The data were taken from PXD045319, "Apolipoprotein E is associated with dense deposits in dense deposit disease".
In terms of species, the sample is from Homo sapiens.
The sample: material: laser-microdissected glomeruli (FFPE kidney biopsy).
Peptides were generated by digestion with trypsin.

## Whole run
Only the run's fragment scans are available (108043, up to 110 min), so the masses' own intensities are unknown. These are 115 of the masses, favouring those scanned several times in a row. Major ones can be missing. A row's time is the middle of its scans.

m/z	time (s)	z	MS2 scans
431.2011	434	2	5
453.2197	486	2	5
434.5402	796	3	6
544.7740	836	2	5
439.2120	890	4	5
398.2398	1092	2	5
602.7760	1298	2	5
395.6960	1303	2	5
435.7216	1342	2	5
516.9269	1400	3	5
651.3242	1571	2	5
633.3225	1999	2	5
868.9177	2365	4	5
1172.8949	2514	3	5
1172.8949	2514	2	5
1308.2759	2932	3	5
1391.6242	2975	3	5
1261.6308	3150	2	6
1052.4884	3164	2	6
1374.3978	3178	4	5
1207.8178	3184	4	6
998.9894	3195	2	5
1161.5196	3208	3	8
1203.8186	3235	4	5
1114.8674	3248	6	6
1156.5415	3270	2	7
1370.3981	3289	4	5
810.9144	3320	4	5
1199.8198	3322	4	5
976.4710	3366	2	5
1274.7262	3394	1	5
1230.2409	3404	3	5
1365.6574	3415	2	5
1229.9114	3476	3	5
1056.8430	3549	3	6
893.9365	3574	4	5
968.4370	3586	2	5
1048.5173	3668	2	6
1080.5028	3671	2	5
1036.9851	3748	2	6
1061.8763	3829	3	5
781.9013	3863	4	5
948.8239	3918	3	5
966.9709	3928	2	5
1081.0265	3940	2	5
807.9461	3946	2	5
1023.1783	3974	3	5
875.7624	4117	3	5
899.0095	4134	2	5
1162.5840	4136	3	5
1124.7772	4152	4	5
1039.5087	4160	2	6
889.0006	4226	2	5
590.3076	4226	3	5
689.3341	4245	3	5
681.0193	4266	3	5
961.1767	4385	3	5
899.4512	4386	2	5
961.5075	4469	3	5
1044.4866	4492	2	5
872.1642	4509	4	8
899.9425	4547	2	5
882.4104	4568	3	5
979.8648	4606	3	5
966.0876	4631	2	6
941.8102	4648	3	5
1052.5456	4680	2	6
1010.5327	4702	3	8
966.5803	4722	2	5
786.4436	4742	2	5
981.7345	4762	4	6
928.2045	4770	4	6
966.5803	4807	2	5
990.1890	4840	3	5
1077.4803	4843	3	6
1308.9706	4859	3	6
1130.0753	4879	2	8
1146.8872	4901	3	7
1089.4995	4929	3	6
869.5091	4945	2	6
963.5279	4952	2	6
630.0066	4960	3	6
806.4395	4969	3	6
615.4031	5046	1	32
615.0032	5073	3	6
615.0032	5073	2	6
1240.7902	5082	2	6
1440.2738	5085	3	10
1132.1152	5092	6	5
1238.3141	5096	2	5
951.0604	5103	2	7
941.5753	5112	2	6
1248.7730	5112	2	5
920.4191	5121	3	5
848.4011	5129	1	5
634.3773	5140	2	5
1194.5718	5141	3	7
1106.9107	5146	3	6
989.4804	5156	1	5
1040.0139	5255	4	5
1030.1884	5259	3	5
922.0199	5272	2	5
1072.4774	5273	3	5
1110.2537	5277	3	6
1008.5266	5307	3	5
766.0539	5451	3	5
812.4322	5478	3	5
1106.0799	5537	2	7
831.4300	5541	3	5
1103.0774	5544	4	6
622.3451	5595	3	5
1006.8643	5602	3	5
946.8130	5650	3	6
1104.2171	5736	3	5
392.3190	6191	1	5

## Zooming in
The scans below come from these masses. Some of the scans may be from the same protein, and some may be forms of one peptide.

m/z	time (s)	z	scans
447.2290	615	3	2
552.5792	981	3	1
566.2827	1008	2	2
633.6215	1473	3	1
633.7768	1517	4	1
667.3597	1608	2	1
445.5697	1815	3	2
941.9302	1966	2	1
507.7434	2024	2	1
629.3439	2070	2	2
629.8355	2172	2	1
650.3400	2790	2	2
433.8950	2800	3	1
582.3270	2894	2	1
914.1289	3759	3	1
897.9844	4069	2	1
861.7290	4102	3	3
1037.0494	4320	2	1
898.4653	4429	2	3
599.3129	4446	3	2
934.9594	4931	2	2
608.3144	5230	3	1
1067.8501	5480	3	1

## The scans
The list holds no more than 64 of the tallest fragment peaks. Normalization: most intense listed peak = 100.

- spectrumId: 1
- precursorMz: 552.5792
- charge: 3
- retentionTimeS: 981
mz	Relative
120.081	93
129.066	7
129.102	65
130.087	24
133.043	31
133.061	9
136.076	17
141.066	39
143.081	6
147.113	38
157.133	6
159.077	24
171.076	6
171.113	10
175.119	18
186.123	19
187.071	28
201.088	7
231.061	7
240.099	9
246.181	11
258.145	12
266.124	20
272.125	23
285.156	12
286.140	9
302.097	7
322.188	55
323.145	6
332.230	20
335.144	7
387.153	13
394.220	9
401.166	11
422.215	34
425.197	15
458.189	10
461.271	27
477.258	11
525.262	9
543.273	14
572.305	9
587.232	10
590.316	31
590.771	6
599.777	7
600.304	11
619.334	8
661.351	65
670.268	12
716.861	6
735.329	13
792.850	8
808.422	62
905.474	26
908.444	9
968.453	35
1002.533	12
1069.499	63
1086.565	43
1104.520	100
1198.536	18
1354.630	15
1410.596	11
Call: ADDK(+27.99)ETC(+57.02)FAEEGKK (confidence 90%)
Protein: Albumin (ALB, P02768)
Peak identities: 147.113: y_1 | 332.230: y_3 | 461.271: y_4 | 590.316: y_5 | 661.351: y_6 | 808.422: y_7 | 968.453: y_8 | 1069.499: y_9 | 1198.536: y_10 | 599.777: y_10++ | 1354.630: y_11 | 735.329: y_12++ | 792.850: y_13++ | 187.071: b_2 | 302.097: b_3 | 458.189: b_4 | 587.232: b_5 | 129.102: y_1-H2O | 130.087: y_1-NH3 | 572.305: y_5-H2O | 590.771: y_10-H2O++ | 670.268: b_6-H2O | 159.077: a_2 | 186.123: GK internal | 201.088: AE internal | 231.061: DD internal | 258.145: K(+27.99)E-CO internal | 272.125: DK(+27.99) internal | 286.140: K(+27.99)E internal | 387.153: DDK(+27.99) internal | 401.166: DK(+27.99)E internal | 120.081: immonium F | 133.043: immonium C(cam)

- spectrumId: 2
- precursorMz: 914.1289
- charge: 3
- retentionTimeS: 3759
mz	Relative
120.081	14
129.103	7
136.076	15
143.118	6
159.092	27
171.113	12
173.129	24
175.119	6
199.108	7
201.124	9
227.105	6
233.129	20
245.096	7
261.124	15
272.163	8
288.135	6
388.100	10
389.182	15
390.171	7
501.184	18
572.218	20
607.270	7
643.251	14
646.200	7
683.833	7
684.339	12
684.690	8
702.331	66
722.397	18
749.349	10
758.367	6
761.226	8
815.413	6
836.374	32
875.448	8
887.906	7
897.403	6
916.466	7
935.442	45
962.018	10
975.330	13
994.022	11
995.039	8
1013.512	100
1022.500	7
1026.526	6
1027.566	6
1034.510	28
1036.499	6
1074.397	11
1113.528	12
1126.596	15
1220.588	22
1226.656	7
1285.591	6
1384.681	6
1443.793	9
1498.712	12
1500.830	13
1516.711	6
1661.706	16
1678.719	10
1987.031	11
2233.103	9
Call: unknown

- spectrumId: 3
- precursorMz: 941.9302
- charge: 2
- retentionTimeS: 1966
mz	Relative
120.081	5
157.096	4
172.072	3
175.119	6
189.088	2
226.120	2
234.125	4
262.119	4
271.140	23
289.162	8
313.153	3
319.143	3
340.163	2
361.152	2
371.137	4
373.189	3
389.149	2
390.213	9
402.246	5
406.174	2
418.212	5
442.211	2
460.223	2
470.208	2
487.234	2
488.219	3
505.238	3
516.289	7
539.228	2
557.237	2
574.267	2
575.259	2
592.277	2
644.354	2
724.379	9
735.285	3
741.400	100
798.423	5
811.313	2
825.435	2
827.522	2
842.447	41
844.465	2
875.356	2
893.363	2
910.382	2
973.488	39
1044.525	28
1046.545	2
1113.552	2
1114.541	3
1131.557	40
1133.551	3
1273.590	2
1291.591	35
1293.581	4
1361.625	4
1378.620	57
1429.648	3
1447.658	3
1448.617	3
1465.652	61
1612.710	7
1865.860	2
Call: VGNFSSC(+57.02)SAMTPQNLNR (confidence 99%)
Protein: Keratin, type II cuticular Hb4 (KRT84, Q9NSB2) (or a close relative), a common contaminant
Peak identities: 175.119: y_1 | 289.162: y_2 | 402.246: y_3 | 516.289: y_4 | 644.354: y_5 | 741.400: y_6 | 842.447: y_7 | 973.488: y_8 | 1044.525: y_9 | 1131.557: y_10 | 1291.591: y_11 | 1378.620: y_12 | 1465.652: y_13 | 1612.710: y_14 | 157.096: b_2 | 271.140: b_3 | 418.212: b_4 | 505.238: b_5 | 592.277: b_6 | 724.379: y_6-NH3 | 1113.552: y_10-H2O | 1114.541: y_10-NH3 | 1448.617: y_13-NH3 | 487.234: b_5-H2O | 488.219: b_5-NH3 | 574.267: b_6-H2O | 390.213: a_4 | 172.072: GN internal | 226.120: PQ internal | 234.125: NF-CO internal | 262.119: NF internal | 340.163: PQN internal | 406.174: GNFS internal | 120.081: immonium F

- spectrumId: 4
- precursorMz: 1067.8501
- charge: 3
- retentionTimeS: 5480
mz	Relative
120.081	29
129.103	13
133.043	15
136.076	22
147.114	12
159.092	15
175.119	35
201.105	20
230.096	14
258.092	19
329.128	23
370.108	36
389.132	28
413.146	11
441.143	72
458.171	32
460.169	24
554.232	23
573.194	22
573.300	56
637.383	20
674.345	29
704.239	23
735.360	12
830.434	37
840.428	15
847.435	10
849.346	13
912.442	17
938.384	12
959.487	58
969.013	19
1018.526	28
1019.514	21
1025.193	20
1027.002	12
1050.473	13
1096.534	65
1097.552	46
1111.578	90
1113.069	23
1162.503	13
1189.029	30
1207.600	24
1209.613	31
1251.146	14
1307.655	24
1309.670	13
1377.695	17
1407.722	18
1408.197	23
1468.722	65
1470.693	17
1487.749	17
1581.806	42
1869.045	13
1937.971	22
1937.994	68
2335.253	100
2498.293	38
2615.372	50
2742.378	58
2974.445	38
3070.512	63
Call: MPC(+57.02)AEDYLSVVLNQLC(+57.02)VLHEK(+27.99)TPVSDR (confidence 90%)
Protein: Albumin (ALB, P02768)
Peak identities: 175.119: y_1 | 573.300: y_5 | 674.345: y_6 | 830.434: y_7 | 959.487: y_8 | 1096.534: y_9 | 1209.613: y_10 | 1468.722: y_12 | 1581.806: y_13 | 912.442: y_15++ | 969.013: y_16++ | 1018.526: y_17++ | 1111.578: y_19++ | 2335.253: y_20 | 2498.293: y_21 | 2742.378: y_23 | 3070.512: y_26 | 389.132: b_3 | 460.169: b_4 | 704.239: b_6 | 201.105: a_2 | 230.096: PC(+57.02)-CO internal | 258.092: PC(+57.02) internal | 329.128: PC(+57.02)A internal | 458.171: PC(+57.02)AE internal | 573.194: PC(+57.02)AED internal | 133.043: immonium C(cam) | 136.076: immonium Y

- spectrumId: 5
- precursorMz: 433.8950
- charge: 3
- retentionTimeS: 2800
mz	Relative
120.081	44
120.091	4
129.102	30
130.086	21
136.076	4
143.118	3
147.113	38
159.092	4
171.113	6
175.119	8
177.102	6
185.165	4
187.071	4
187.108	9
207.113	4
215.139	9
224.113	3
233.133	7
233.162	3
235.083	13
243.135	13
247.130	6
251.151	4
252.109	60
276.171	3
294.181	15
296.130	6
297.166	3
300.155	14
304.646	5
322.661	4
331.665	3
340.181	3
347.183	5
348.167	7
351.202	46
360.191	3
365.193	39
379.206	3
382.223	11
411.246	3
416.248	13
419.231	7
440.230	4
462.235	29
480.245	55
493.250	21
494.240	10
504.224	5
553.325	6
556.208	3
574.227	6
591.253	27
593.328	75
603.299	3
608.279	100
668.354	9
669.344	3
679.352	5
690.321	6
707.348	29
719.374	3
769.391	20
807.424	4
Call: NHLQDVLEGFK (confidence 99%)
Protein: Keratin, type II cuticular Hb4 (KRT84, Q9NSB2) (or a close relative), a common contaminant
Peak identities: 147.113: y_1 | 294.181: y_2 | 351.202: y_3 | 480.245: y_4 | 593.328: y_5 | 297.166: y_5++ | 807.424: y_7 | 252.109: b_2 | 365.193: b_3 | 493.250: b_4 | 247.130: b_4++ | 608.279: b_5 | 304.646: b_5++ | 707.348: b_6 | 129.102: y_1-H2O | 130.086: y_1-NH3 | 276.171: y_2-H2O | 462.235: y_4-H2O | 235.083: b_2-NH3 | 347.183: b_3-H2O | 348.167: b_3-NH3 | 591.253: b_5-NH3 | 296.130: b_5-NH3++ | 690.321: b_6-NH3 | 224.113: a_2 | 679.352: a_6 | 187.071: EG internal | 215.139: LE-CO internal | 243.135: LE internal | 251.151: HL internal | 300.155: LEG internal | 379.206: HLQ internal | 120.081: immonium F

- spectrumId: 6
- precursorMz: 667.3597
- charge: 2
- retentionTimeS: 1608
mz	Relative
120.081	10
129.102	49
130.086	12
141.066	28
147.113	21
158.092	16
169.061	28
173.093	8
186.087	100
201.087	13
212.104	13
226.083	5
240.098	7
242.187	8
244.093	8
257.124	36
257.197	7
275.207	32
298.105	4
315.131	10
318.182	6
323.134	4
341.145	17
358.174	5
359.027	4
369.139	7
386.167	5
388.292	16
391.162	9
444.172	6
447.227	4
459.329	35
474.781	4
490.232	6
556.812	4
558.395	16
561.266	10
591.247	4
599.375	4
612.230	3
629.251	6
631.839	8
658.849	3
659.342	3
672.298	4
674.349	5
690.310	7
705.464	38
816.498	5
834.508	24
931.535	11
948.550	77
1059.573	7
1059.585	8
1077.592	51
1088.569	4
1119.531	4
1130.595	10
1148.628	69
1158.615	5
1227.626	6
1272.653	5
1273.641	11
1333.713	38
Call: ANAENEFVALKK (confidence 99%)
Protein: Keratin, type II cuticular Hb4 (KRT84, Q9NSB2) (or a close relative), a common contaminant
Peak identities: 147.113: y_1 | 275.207: y_2 | 388.292: y_3 | 459.329: y_4 | 558.395: y_5 | 705.464: y_6 | 834.508: y_7 | 948.550: y_8 | 474.781: y_8++ | 1077.592: y_9 | 1148.628: y_10 | 631.839: y_11++ | 186.087: b_2 | 257.124: b_3 | 386.167: b_4 | 629.251: b_6 | 129.102: y_1-H2O | 130.086: y_1-NH3 | 257.197: y_2-H2O | 816.498: y_7-H2O | 1059.585: y_9-H2O | 169.061: b_2-NH3 | 240.098: b_3-NH3 | 369.139: b_4-NH3 | 612.230: b_6-NH3 | 158.092: a_2 | 358.174: a_4 | 658.849: precursor-NH3++ | 1333.713: precursor | 173.093: AE-CO internal | 201.087: AE internal | 226.083: EN-H2O internal | 242.187: LK internal | 244.093: EN internal | 315.131: NAE internal | 318.182: FVA internal | 391.162: NEF internal | 444.172: AENE internal | 490.232: NEFV internal | 120.081: immonium F

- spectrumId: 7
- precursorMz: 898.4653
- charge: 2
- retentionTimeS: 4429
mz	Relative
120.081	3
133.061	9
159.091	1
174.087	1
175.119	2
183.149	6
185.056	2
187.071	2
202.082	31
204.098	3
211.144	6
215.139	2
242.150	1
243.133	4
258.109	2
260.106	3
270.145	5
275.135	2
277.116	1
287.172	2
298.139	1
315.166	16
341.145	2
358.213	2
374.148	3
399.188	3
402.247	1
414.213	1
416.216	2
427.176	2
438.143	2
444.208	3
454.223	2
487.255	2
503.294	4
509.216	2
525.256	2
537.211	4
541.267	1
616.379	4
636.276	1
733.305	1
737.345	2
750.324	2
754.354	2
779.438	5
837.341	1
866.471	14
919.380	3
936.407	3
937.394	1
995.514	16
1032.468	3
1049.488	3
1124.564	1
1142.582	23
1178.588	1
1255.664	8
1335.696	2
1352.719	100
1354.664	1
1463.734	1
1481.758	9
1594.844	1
Call: SNLEPLFESYITNLR (confidence 99%)
Protein: Keratin, type II cuticular Hb4 (KRT84, Q9NSB2) (or a close relative), a common contaminant
Peak identities: 175.119: y_1 | 402.247: y_3 | 503.294: y_4 | 616.379: y_5 | 779.438: y_6 | 866.471: y_7 | 995.514: y_8 | 1142.582: y_9 | 1255.664: y_10 | 1352.719: y_11 | 1481.758: y_12 | 1594.844: y_13 | 202.082: b_2 | 315.166: b_3 | 444.208: b_4 | 541.267: b_5 | 1124.564: y_9-H2O | 1335.696: y_11-NH3 | 185.056: b_2-NH3 | 298.139: b_3-NH3 | 174.087: a_2 | 287.172: a_3 | 416.216: a_4 | 183.149: PL-CO internal | 211.144: PL internal | 215.139: IT internal | 243.133: LE internal | 277.116: FE internal | 358.213: PLF internal | 487.255: EPLF internal | 737.345: PLFESY internal | 120.081: immonium F

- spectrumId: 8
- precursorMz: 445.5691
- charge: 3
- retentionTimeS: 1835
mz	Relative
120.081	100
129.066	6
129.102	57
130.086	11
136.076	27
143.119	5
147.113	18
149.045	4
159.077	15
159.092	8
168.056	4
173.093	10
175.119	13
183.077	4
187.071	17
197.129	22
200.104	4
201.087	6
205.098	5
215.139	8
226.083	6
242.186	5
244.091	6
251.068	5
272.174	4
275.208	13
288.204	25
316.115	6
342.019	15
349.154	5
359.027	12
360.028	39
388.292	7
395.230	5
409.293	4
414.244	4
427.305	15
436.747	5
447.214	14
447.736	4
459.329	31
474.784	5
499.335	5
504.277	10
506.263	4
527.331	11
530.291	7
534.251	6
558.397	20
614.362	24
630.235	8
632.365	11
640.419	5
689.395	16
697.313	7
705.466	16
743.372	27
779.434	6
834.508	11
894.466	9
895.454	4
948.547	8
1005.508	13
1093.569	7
Compared with scan 6, the neutral mass is about 0.98 Da heavier. Recurring here: that scan's y_2, y_3, y_4, y_5, y_6, y_7, y_8 and y_8++. Shifted by that mass: scan 6's b_2 to 187.071, b_6 to 630.235.
Call: AN(+0.98)AENEFVALKK (confidence 98%)
Protein: Keratin, type II cuticular Hb4 (KRT84, Q9NSB2) (or a close relative), a common contaminant
Peak identities: 147.113: y_1 | 275.208: y_2 | 388.292: y_3 | 459.329: y_4 | 558.397: y_5 | 705.466: y_6 | 834.508: y_7 | 948.547: y_8 | 474.784: y_8++ | 187.071: b_2 | 630.235: b_6 | 129.102: y_1-H2O | 130.086: y_1-NH3 | 530.291: y_9-H2O++ | 159.077: a_2 | 316.115: N(+0.98)AE internal | 120.081: immonium F

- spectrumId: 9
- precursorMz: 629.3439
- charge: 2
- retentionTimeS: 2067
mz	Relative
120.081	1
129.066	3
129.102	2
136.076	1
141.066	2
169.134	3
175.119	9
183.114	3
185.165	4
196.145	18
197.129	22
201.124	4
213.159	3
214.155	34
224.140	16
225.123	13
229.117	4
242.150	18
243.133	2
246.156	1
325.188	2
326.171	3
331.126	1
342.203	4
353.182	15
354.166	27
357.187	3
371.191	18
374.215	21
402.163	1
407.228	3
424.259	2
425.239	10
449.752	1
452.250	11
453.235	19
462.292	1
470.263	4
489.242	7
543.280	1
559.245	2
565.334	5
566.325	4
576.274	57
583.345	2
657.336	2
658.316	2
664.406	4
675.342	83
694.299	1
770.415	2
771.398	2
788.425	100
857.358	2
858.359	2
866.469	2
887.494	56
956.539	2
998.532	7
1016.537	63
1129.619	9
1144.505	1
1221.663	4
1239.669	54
Call: QLEVLVSDQAR (confidence 99%)
Protein: Keratin, type II cuticular Hb4 (KRT84, Q9NSB2) (or a close relative), a common contaminant
Peak identities: 175.119: y_1 | 246.156: y_2 | 374.215: y_3 | 489.242: y_4 | 576.274: y_5 | 675.342: y_6 | 788.425: y_7 | 887.494: y_8 | 1016.537: y_9 | 1129.619: y_10 | 242.150: b_2 | 371.191: b_3 | 470.263: b_4 | 583.345: b_5 | 357.187: y_3-NH3 | 559.245: y_5-NH3 | 657.336: y_6-H2O | 658.316: y_6-NH3 | 770.415: y_7-H2O | 771.398: y_7-NH3 | 998.532: y_9-H2O | 224.140: b_2-H2O | 225.123: b_2-NH3 | 353.182: b_3-H2O | 354.166: b_3-NH3 | 452.250: b_4-H2O | 453.235: b_4-NH3 | 565.334: b_5-H2O | 664.406: b_6-H2O | 866.469: b_8-H2O | 214.155: a_2 | 185.165: VL-CO internal | 201.124: EV-CO internal | 213.159: VL internal | 229.117: EV internal | 243.133: LE internal | 331.126: SDQ internal | 342.203: LEV internal | 402.163: SDQA internal

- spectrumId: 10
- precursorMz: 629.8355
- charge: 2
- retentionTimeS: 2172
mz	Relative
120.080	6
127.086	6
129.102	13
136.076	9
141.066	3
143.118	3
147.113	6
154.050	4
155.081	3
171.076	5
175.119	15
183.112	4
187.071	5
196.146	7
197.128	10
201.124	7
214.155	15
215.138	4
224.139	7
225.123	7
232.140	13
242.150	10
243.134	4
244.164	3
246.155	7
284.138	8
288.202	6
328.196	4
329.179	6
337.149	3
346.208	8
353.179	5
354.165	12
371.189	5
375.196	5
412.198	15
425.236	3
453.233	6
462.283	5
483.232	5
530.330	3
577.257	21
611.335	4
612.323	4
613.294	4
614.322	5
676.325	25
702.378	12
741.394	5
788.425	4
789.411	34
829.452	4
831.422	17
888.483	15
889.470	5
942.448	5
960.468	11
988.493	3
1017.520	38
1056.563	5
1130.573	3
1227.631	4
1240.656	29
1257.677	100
Compared with scan 9, the neutral mass is about 0.98 Da heavier. The peaks in common include that scan's b_2, b_3, y_1 and y_2. Moved by the same mass: that scan's y_3 to 375.196, y_5 to 577.257, y_6 to 676.325, y_7 to 789.411, y_8 to 888.483.
Call: QLEVLVSDQ(+0.98)AR (confidence 99%)
Protein: Keratin, type II cuticular Hb4 (KRT84, Q9NSB2) (or a close relative), a common contaminant
Peak identities: 175.119: y_1 | 246.155: y_2 | 375.196: y_3 | 577.257: y_5 | 676.325: y_6 | 789.411: y_7 | 888.483: y_8 | 1017.520: y_9 | 242.150: b_2 | 371.189: b_3 | 224.139: b_2-H2O | 225.123: b_2-NH3 | 353.179: b_3-H2O | 354.165: b_3-NH3 | 453.233: b_4-NH3 | 214.155: a_2

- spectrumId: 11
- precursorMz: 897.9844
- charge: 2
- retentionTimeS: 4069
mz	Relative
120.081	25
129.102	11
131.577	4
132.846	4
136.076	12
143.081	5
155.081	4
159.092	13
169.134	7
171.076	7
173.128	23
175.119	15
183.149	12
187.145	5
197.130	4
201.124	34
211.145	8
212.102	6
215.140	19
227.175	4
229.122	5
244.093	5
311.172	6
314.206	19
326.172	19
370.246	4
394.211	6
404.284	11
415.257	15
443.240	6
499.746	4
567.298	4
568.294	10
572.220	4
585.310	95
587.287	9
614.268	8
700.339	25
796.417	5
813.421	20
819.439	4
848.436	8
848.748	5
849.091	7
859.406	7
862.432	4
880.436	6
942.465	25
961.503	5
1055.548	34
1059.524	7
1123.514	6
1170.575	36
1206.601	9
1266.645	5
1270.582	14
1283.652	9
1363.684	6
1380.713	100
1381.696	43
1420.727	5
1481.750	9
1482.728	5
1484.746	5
Call: SLLTPLN(+0.98)LEIDPNAQR (confidence 99%)
Protein: Keratin, type II cuticular Hb4 (KRT84, Q9NSB2) (or a close relative), a common contaminant
Peak identities: 175.119: y_1 | 585.310: y_5 | 700.339: y_6 | 813.421: y_7 | 942.465: y_8 | 1055.548: y_9 | 1170.575: y_10 | 1283.652: y_11 | 1380.713: y_12 | 1481.750: y_13 | 201.124: b_2 | 314.206: b_3 | 415.257: b_4 | 1363.684: y_12-NH3 | 173.128: a_2 | 183.149: PL-CO internal | 187.145: LT-CO internal | 197.130: LT-H2O internal | 211.145: PL internal | 212.102: PN internal | 215.140: LT internal | 227.175: LL internal | 326.172: PLN(+0.98) internal | 568.294: PLN(+0.98)LE internal

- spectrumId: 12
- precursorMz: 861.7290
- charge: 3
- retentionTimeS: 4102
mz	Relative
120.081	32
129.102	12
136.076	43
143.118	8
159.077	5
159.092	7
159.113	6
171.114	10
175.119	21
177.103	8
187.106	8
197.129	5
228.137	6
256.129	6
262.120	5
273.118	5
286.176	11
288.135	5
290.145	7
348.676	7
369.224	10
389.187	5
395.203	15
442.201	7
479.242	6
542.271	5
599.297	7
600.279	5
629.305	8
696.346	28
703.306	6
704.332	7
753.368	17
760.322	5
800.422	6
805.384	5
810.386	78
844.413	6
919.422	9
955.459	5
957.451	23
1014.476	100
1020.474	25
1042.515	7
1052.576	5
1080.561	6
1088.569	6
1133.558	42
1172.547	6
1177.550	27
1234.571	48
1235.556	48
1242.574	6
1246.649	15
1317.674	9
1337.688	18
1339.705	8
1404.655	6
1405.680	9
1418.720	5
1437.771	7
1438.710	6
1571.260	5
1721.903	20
Call: ADSC(+57.02)VGLGFGAGSGIGYGFGGPGFGYR (confidence 99%)
Protein: Keratin, type II cuticular Hb4 (KRT84, Q9NSB2) (or a close relative), a common contaminant
Peak identities: 175.119: y_1 | 395.203: y_3 | 542.271: y_4 | 599.297: y_5 | 696.346: y_6 | 348.676: y_6++ | 753.368: y_7 | 810.386: y_8 | 957.451: y_9 | 1014.476: y_10 | 1177.550: y_11 | 1234.571: y_12 | 1404.655: y_14 | 703.306: b_7 | 760.322: b_8 | 159.077: a_2 | 143.118: GL-CO internal | 171.114: GL internal | 262.120: GFG internal | 273.118: GAGS internal | 120.081: immonium F | 136.076: immonium Y

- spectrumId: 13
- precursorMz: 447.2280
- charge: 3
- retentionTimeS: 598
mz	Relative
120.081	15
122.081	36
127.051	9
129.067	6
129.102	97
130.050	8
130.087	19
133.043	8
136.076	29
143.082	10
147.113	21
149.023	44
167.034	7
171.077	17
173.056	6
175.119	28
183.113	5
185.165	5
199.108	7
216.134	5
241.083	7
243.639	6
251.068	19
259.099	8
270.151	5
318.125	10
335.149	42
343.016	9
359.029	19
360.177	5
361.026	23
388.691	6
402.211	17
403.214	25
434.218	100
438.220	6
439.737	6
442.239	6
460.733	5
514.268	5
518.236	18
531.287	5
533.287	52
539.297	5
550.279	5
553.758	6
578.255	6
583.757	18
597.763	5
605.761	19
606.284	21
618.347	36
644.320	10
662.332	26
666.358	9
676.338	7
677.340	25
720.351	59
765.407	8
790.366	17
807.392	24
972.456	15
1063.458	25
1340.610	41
Call: KKYEEEVVC(+57.02)R (confidence 99%)
Protein: Keratin, type II cuticular Hb4 (KRT84, Q9NSB2) (or a close relative), a common contaminant
Peak identities: 175.119: y_1 | 335.149: y_2 | 434.218: y_3 | 533.287: y_4 | 662.332: y_5 | 129.102: b_2++ | 807.392: b_6 | 318.125: y_2-NH3 | 644.320: y_5-H2O | 790.366: b_6-NH3 | 133.043: immonium C(cam) | 136.076: immonium Y

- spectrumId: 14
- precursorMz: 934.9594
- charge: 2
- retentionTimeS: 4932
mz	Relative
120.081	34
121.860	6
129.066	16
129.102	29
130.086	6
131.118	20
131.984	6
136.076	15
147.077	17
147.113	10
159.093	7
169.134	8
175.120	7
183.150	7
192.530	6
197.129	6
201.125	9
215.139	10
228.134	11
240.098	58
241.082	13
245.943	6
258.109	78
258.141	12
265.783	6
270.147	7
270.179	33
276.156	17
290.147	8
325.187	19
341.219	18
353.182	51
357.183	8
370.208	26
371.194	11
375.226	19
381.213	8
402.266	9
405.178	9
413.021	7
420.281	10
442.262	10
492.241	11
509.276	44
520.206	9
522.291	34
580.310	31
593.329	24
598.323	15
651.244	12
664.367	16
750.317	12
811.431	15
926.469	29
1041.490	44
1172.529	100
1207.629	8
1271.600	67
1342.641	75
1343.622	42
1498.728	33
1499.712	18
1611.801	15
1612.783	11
Call: EQLK(+27.99)AVMDDFAAFVEK (confidence 90%)
Protein: Albumin (ALB, P02768)
Peak identities: 147.113: y_1 | 276.156: y_2 | 375.226: y_3 | 522.291: y_4 | 593.329: y_5 | 664.367: y_6 | 811.431: y_7 | 926.469: y_8 | 1041.490: y_9 | 1172.529: y_10 | 1271.600: y_11 | 1342.641: y_12 | 1498.728: y_13 | 1611.801: y_14 | 258.109: b_2 | 371.194: b_3 | 598.323: b_5 | 129.102: y_1-H2O | 130.086: y_1-NH3 | 258.141: y_2-H2O | 240.098: b_2-H2O | 241.082: b_2-NH3 | 353.182: b_3-H2O | 509.276: b_4-H2O | 580.310: b_5-H2O | 228.134: K(+27.99)A internal | 270.179: LK(+27.99) internal | 341.219: LK(+27.99)A internal | 405.178: DFAA internal | 120.081: immonium F

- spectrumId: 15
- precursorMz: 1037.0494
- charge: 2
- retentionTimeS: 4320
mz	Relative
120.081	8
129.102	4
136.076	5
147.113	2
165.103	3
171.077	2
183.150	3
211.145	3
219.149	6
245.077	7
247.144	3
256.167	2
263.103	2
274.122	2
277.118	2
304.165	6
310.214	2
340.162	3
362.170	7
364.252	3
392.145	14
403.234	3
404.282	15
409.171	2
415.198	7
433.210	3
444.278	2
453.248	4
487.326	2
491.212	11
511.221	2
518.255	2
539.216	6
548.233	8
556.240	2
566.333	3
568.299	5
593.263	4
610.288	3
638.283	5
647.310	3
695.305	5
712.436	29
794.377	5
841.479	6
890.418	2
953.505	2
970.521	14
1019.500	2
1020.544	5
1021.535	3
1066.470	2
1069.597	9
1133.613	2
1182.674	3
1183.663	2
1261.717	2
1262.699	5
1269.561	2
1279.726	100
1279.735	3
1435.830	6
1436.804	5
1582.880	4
Call: VFDEFK(+27.99)PLVEEPQNLIK (confidence 90%)
Protein: Albumin (ALB, P02768)
Peak identities: 147.113: y_1 | 487.326: y_4 | 712.436: y_6 | 841.479: y_7 | 970.521: y_8 | 1069.597: y_9 | 1182.674: y_10 | 1279.726: y_11 | 1435.830: y_12 | 1582.880: y_13 | 247.144: b_2 | 362.170: b_3 | 491.212: b_4 | 638.283: b_5 | 794.377: b_6 | 129.102: y_1-H2O | 953.505: y_8-NH3 | 1261.717: y_11-H2O | 1262.699: y_11-NH3 | 219.149: a_2 | 610.288: a_5 | 183.150: PL-CO internal | 211.145: PL internal | 245.077: DE internal | 263.103: FD internal | 277.118: EF internal | 304.165: FK(+27.99) internal | 310.214: PLV internal | 340.162: PQN internal | 392.145: FDE internal | 415.198: EFK(+27.99)-H2O internal | 433.210: EFK(+27.99) internal | 453.248: PQNL internal | 539.216: FDEF internal | 548.233: DEFK(+27.99) internal | 566.333: PQNLI internal | 568.299: PLVEE internal | 120.081: immonium F

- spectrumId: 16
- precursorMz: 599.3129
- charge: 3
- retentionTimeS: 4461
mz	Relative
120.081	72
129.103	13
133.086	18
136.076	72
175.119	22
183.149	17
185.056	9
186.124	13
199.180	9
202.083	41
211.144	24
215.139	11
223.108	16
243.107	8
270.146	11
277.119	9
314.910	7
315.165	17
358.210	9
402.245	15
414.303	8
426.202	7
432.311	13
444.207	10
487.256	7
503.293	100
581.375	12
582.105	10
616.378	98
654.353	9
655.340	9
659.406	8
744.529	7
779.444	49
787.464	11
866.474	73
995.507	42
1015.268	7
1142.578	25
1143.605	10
The same neutral mass as scan 7, at another charge. Shared peaks include scan 7's y_1, y_3, y_4, y_5, y_6, y_7, y_8 and y_9.
Call: SNLEPLFESYITNLR (confidence 99%)
Protein: Keratin, type II cuticular Hb4 (KRT84, Q9NSB2) (or a close relative), a common contaminant
Peak identities: 175.119: y_1 | 402.245: y_3 | 503.293: y_4 | 616.378: y_5 | 779.444: y_6 | 866.474: y_7 | 995.507: y_8 | 1142.578: y_9 | 202.083: b_2 | 315.165: b_3 | 444.207: b_4 | 654.353: b_6 | 185.056: b_2-NH3 | 426.202: b_4-H2O | 183.149: PL-CO internal | 211.144: PL internal | 215.139: IT internal | 277.119: FE internal | 358.210: PLF internal | 487.256: EPLF internal | 120.081: immonium F | 136.076: immonium Y

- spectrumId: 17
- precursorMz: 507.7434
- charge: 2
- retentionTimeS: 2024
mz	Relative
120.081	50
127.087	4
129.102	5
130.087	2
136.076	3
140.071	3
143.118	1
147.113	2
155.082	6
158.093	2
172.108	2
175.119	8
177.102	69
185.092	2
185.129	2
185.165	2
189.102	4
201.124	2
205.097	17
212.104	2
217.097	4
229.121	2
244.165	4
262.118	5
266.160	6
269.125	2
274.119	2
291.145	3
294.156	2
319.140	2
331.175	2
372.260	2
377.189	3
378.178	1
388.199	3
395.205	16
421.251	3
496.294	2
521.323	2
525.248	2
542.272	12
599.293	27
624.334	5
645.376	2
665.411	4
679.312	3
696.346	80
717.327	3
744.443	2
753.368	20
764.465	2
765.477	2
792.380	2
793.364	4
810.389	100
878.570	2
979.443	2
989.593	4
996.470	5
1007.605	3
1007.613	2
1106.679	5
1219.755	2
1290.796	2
Against scan 12, the neutral mass is about 1568.69 Da lighter. Shared peaks include that scan's y_1, y_3, y_4, y_5, y_6, y_7 and y_8.
Call: GFGGPGFGYR (confidence 99%)
Protein: Keratin, type II cuticular Hb4 (KRT84, Q9NSB2) (or a close relative), a common contaminant
Peak identities: 175.119: y_1 | 395.205: y_3 | 542.272: y_4 | 599.293: y_5 | 696.346: y_6 | 753.368: y_7 | 377.189: y_7++ | 810.389: y_8 | 205.097: b_2 | 262.118: b_3 | 319.140: b_4 | 158.093: y_1-NH3 | 378.178: y_3-NH3 | 525.248: y_4-NH3 | 793.364: y_8-NH3 | 177.102: a_2 | 291.145: a_4 | 127.087: GP-CO internal | 155.082: GP internal | 212.104: GGP internal | 269.125: GGPG internal | 120.081: immonium F | 136.076: immonium Y

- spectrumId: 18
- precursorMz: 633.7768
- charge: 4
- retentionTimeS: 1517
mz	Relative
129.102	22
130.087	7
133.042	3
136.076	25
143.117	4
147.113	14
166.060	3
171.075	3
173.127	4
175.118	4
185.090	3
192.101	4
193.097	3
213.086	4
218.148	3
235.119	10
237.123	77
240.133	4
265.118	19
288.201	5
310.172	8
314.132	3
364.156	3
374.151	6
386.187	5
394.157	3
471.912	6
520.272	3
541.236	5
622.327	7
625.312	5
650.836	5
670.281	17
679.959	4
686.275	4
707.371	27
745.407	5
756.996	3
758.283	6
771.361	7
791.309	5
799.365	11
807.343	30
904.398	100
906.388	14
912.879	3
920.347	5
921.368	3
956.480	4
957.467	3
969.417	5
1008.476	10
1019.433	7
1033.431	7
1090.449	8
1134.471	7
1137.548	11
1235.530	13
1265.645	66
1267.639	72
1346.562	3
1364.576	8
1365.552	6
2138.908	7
Call: TYETTLEK(+14.02)C(+57.02)C(+57.02)AAADPHEC(+57.02)YAK (confidence 50%) or TYETTLEKC(+57.02)C(+57.02)AAAD(+14.02)PHEC(+57.02)YAK (confidence 20%) or TYETTLE(+14.02)KC(+57.02)C(+57.02)AAADPHEC(+57.02)YAK (confidence 15%)
The peaks do not settle the modification site.
Protein: Albumin (ALB, P02768)
Peak identities for the first candidate: 147.113: y_1 | 218.148: y_2 | 541.236: y_4 | 670.281: y_5 | 807.343: y_6 | 904.398: y_7 | 1019.433: y_8 | 1090.449: y_9 | 364.156: y_9+++ | 679.959: y_17+++ | 2138.908: y_18 | 1134.471: y_19++ | 265.118: b_2 | 394.157: b_3 | 129.102: y_1-H2O | 130.087: y_1-NH3 | 237.123: a_2 | 185.090: DP-CO internal | 213.086: DP internal | 758.283: PHEC(+57.02)YA internal | 133.042: immonium C(cam) | 136.076: immonium Y

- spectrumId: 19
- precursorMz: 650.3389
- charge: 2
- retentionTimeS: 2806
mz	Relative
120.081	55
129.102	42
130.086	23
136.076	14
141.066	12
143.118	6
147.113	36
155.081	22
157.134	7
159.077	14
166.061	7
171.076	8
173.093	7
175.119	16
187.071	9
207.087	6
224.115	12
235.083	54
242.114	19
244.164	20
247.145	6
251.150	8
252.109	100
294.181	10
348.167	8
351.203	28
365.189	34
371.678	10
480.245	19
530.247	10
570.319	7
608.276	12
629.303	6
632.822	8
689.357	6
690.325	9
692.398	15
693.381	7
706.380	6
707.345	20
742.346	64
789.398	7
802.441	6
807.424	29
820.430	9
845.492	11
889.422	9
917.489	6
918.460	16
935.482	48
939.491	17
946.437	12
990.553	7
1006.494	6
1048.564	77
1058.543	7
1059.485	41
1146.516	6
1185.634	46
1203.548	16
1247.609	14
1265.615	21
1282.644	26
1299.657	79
The same neutral mass as scan 5, at another charge and at about the same time. The peaks in common include that scan's b_3, b_5, b_6, y_1, y_2, y_3, y_4 and y_7.
Call: NHLQDVLEGFK (confidence 99%)
Protein: Keratin, type II cuticular Hb4 (KRT84, Q9NSB2) (or a close relative), a common contaminant
Peak identities: 147.113: y_1 | 294.181: y_2 | 351.203: y_3 | 480.245: y_4 | 692.398: y_6 | 807.424: y_7 | 935.482: y_8 | 1048.564: y_9 | 1185.634: y_10 | 252.109: b_2 | 365.189: b_3 | 608.276: b_5 | 707.345: b_6 | 820.430: b_7 | 1006.494: b_9 | 129.102: y_1-H2O | 130.086: y_1-NH3 | 918.460: y_8-NH3 | 235.083: b_2-NH3 | 348.167: b_3-NH3 | 690.325: b_6-NH3 | 224.115: a_2 | 159.077: EG-CO internal | 187.071: EG internal | 251.150: HL internal | 120.081: immonium F

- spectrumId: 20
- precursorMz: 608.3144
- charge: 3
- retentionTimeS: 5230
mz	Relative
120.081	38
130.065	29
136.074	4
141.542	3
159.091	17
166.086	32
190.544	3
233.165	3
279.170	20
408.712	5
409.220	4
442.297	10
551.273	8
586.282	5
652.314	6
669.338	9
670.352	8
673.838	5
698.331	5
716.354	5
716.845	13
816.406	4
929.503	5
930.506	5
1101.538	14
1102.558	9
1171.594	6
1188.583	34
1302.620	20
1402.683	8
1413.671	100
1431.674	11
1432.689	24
Call: IRFHDFLGDSWGILF (confidence 99%)
Protein: Peroxiredoxin-6 (PRDX6, P30041)
Peak identities: 166.086: y_1 | 279.170: y_2 | 669.338: b_5 | 816.406: b_6 | 408.712: b_6++ | 929.503: b_7 | 1101.538: b_9 | 551.273: b_9++ | 1188.583: b_10 | 1431.674: b_12 | 716.354: b_12++ | 652.314: b_5-NH3 | 586.282: b_10-NH3++ | 1413.671: b_12-H2O | 120.081: immonium F | 159.091: immonium W | 930.506: b_7 isotope

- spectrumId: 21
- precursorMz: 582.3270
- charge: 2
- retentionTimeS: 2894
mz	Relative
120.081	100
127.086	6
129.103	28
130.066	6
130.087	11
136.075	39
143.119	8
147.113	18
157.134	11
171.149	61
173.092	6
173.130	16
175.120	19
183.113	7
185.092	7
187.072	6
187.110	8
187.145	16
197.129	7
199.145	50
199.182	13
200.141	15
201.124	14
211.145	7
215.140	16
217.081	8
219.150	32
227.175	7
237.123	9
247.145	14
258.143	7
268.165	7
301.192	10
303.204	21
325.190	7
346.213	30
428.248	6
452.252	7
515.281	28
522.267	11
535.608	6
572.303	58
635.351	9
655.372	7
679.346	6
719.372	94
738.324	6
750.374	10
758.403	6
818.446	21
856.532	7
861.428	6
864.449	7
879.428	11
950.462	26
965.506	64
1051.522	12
Call: VVFVFGPDK(+27.99)K (confidence 90%)
Protein: Peroxiredoxin-6 (PRDX6, P30041)
Peak identities: 147.113: y_1 | 303.204: y_2 | 515.281: y_4 | 572.303: y_5 | 719.372: y_6 | 818.446: y_7 | 965.506: y_8 | 199.145: b_2 | 346.213: b_3 | 129.103: y_1-H2O | 130.087: y_1-NH3 | 171.149: a_2 | 219.150: VF-CO internal | 247.145: VF internal | 120.081: immonium F

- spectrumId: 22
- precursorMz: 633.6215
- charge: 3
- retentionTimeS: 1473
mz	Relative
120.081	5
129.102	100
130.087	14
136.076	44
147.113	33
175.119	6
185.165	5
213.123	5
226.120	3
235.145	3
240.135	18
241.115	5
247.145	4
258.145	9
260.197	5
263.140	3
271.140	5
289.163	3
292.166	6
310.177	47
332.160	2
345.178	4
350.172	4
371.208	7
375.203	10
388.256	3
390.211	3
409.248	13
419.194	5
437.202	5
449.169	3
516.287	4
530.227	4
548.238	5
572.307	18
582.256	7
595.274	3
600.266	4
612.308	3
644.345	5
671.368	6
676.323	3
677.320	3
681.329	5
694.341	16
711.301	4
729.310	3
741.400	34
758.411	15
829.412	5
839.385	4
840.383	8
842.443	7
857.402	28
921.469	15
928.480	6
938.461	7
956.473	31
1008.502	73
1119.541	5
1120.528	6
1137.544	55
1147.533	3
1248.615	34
Against scan 3, the neutral mass is about 16.00 Da heavier. The peaks in common include that scan's b_3, y_1, y_2, y_4, y_5, y_6 and y_7. Shifted by that mass: scan 3's y_10 to 1147.533.
Call: VGNFSSC(+57.02)SAM(+15.99)TPQNLNR (confidence 99%)
Protein: Keratin, type II cuticular Hb4 (KRT84, Q9NSB2) (or a close relative), a common contaminant
Peak identities: 175.119: y_1 | 289.163: y_2 | 516.287: y_4 | 644.345: y_5 | 741.400: y_6 | 371.208: y_6++ | 842.443: y_7 | 1147.533: y_10 | 271.140: b_3 | 129.102: a_2 | 120.081: immonium F
Another precursor seems to contribute: KESYSVYVYK, charge 2, m/z 633.32; its peaks: 147.113: y_1 | 258.145: b_2 | 310.177: y_2 | 345.178: b_3 | 572.307: y_4 | 595.274: b_5 | 694.341: b_6 | 758.411: y_6 | 857.402: b_7 | 921.469: y_7 | 956.473: b_8 | 1008.502: y_8 | 1119.541: b_9 | 1137.544: y_9

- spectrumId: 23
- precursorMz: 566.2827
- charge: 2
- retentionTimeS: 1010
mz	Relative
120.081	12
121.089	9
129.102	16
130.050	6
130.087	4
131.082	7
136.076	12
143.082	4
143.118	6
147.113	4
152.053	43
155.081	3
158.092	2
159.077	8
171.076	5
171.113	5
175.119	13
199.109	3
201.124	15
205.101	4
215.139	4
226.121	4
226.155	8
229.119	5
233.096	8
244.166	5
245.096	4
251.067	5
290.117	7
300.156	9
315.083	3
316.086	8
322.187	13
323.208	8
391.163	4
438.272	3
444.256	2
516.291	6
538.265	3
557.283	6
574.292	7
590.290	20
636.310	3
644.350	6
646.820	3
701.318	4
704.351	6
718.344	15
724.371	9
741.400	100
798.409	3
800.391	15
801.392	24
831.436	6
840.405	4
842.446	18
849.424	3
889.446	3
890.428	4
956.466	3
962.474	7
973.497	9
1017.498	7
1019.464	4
Against scan 3, the neutral mass is about 751.30 Da lighter. The peaks in common include that scan's y_1, y_4, y_5, y_6, y_7 and y_8.
Call: SAMTPQNLNR (confidence 99%)
Protein: Keratin, type II cuticular Hb4 (KRT84, Q9NSB2) (or a close relative), a common contaminant
Peak identities: 175.119: y_1 | 516.291: y_4 | 644.350: y_5 | 741.400: y_6 | 842.446: y_7 | 973.497: y_8 | 159.077: b_2 | 290.117: b_3 | 391.163: b_4 | 158.092: y_1-NH3 | 724.371: y_6-NH3 | 956.466: y_8-NH3 | 131.082: a_2 | 557.283: precursor-H2O++

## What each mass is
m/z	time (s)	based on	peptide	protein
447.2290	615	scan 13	KKYEEEVVC(+57.02)R	KRT84 (or a close relative), a contaminant
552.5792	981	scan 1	ADDK(+27.99)ETC(+57.02)FAEEGKK	ALB
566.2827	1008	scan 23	SAMTPQNLNR	KRT84 (or a close relative), a contaminant
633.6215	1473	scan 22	VGNFSSC(+57.02)SAM(+15.99)TPQNLNR	KRT84 (or a close relative), a contaminant
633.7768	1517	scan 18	TYETTLEK(+14.02)C(+57.02)C(+57.02)AAADPHEC(+57.02)YAK (site uncertain)	ALB
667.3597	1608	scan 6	ANAENEFVALKK	KRT84 (or a close relative), a contaminant
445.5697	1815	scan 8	AN(+0.98)AENEFVALKK	KRT84 (or a close relative), a contaminant
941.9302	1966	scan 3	VGNFSSC(+57.02)SAMTPQNLNR	KRT84 (or a close relative), a contaminant
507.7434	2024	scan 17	GFGGPGFGYR	KRT84 (or a close relative), a contaminant
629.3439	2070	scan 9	QLEVLVSDQAR	KRT84 (or a close relative), a contaminant
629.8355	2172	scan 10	QLEVLVSDQ(+0.98)AR	KRT84 (or a close relative), a contaminant
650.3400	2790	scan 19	NHLQDVLEGFK	KRT84 (or a close relative), a contaminant
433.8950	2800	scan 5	NHLQDVLEGFK	KRT84 (or a close relative), a contaminant
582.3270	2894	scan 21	VVFVFGPDK(+27.99)K	PRDX6
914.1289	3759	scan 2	unknown	-
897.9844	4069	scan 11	SLLTPLN(+0.98)LEIDPNAQR	KRT84 (or a close relative), a contaminant
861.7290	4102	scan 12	ADSC(+57.02)VGLGFGAGSGIGYGFGGPGFGYR	KRT84 (or a close relative), a contaminant
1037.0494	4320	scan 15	VFDEFK(+27.99)PLVEEPQNLIK	ALB
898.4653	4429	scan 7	SNLEPLFESYITNLR	KRT84 (or a close relative), a contaminant
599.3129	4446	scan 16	SNLEPLFESYITNLR	KRT84 (or a close relative), a contaminant
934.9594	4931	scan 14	EQLK(+27.99)AVMDDFAAFVEK	ALB
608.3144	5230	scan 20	IRFHDFLGDSWGILF	PRDX6
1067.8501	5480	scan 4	MPC(+57.02)AEDYLSVVLNQLC(+57.02)VLHEK(+27.99)TPVSDR	ALB

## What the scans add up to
- Scans 1, 4, 14, 15 and 18: 5 peptides of Albumin (ALB, P02768). These scans cover residues 376-413, 470-496, 566-581 and 585-598 of its 609 residues.
- Scans 3, 5, 6, 7, 8, 9, 10, 11, 12, 13, 16, 17, 19, 22 and 23: 10 peptides of Keratin, type II cuticular Hb4 (KRT84, Q9NSB2), a common contaminant. These scans cover residues 14-30, 99-125, 145-160, 208-222, 224-234 and 240-272 of its 600 residues.
- Scans 20 and 21: 2 peptides of Peroxiredoxin-6 (PRDX6, P30041). These scans cover residues 23-37 and 133-142 of its 224 residues.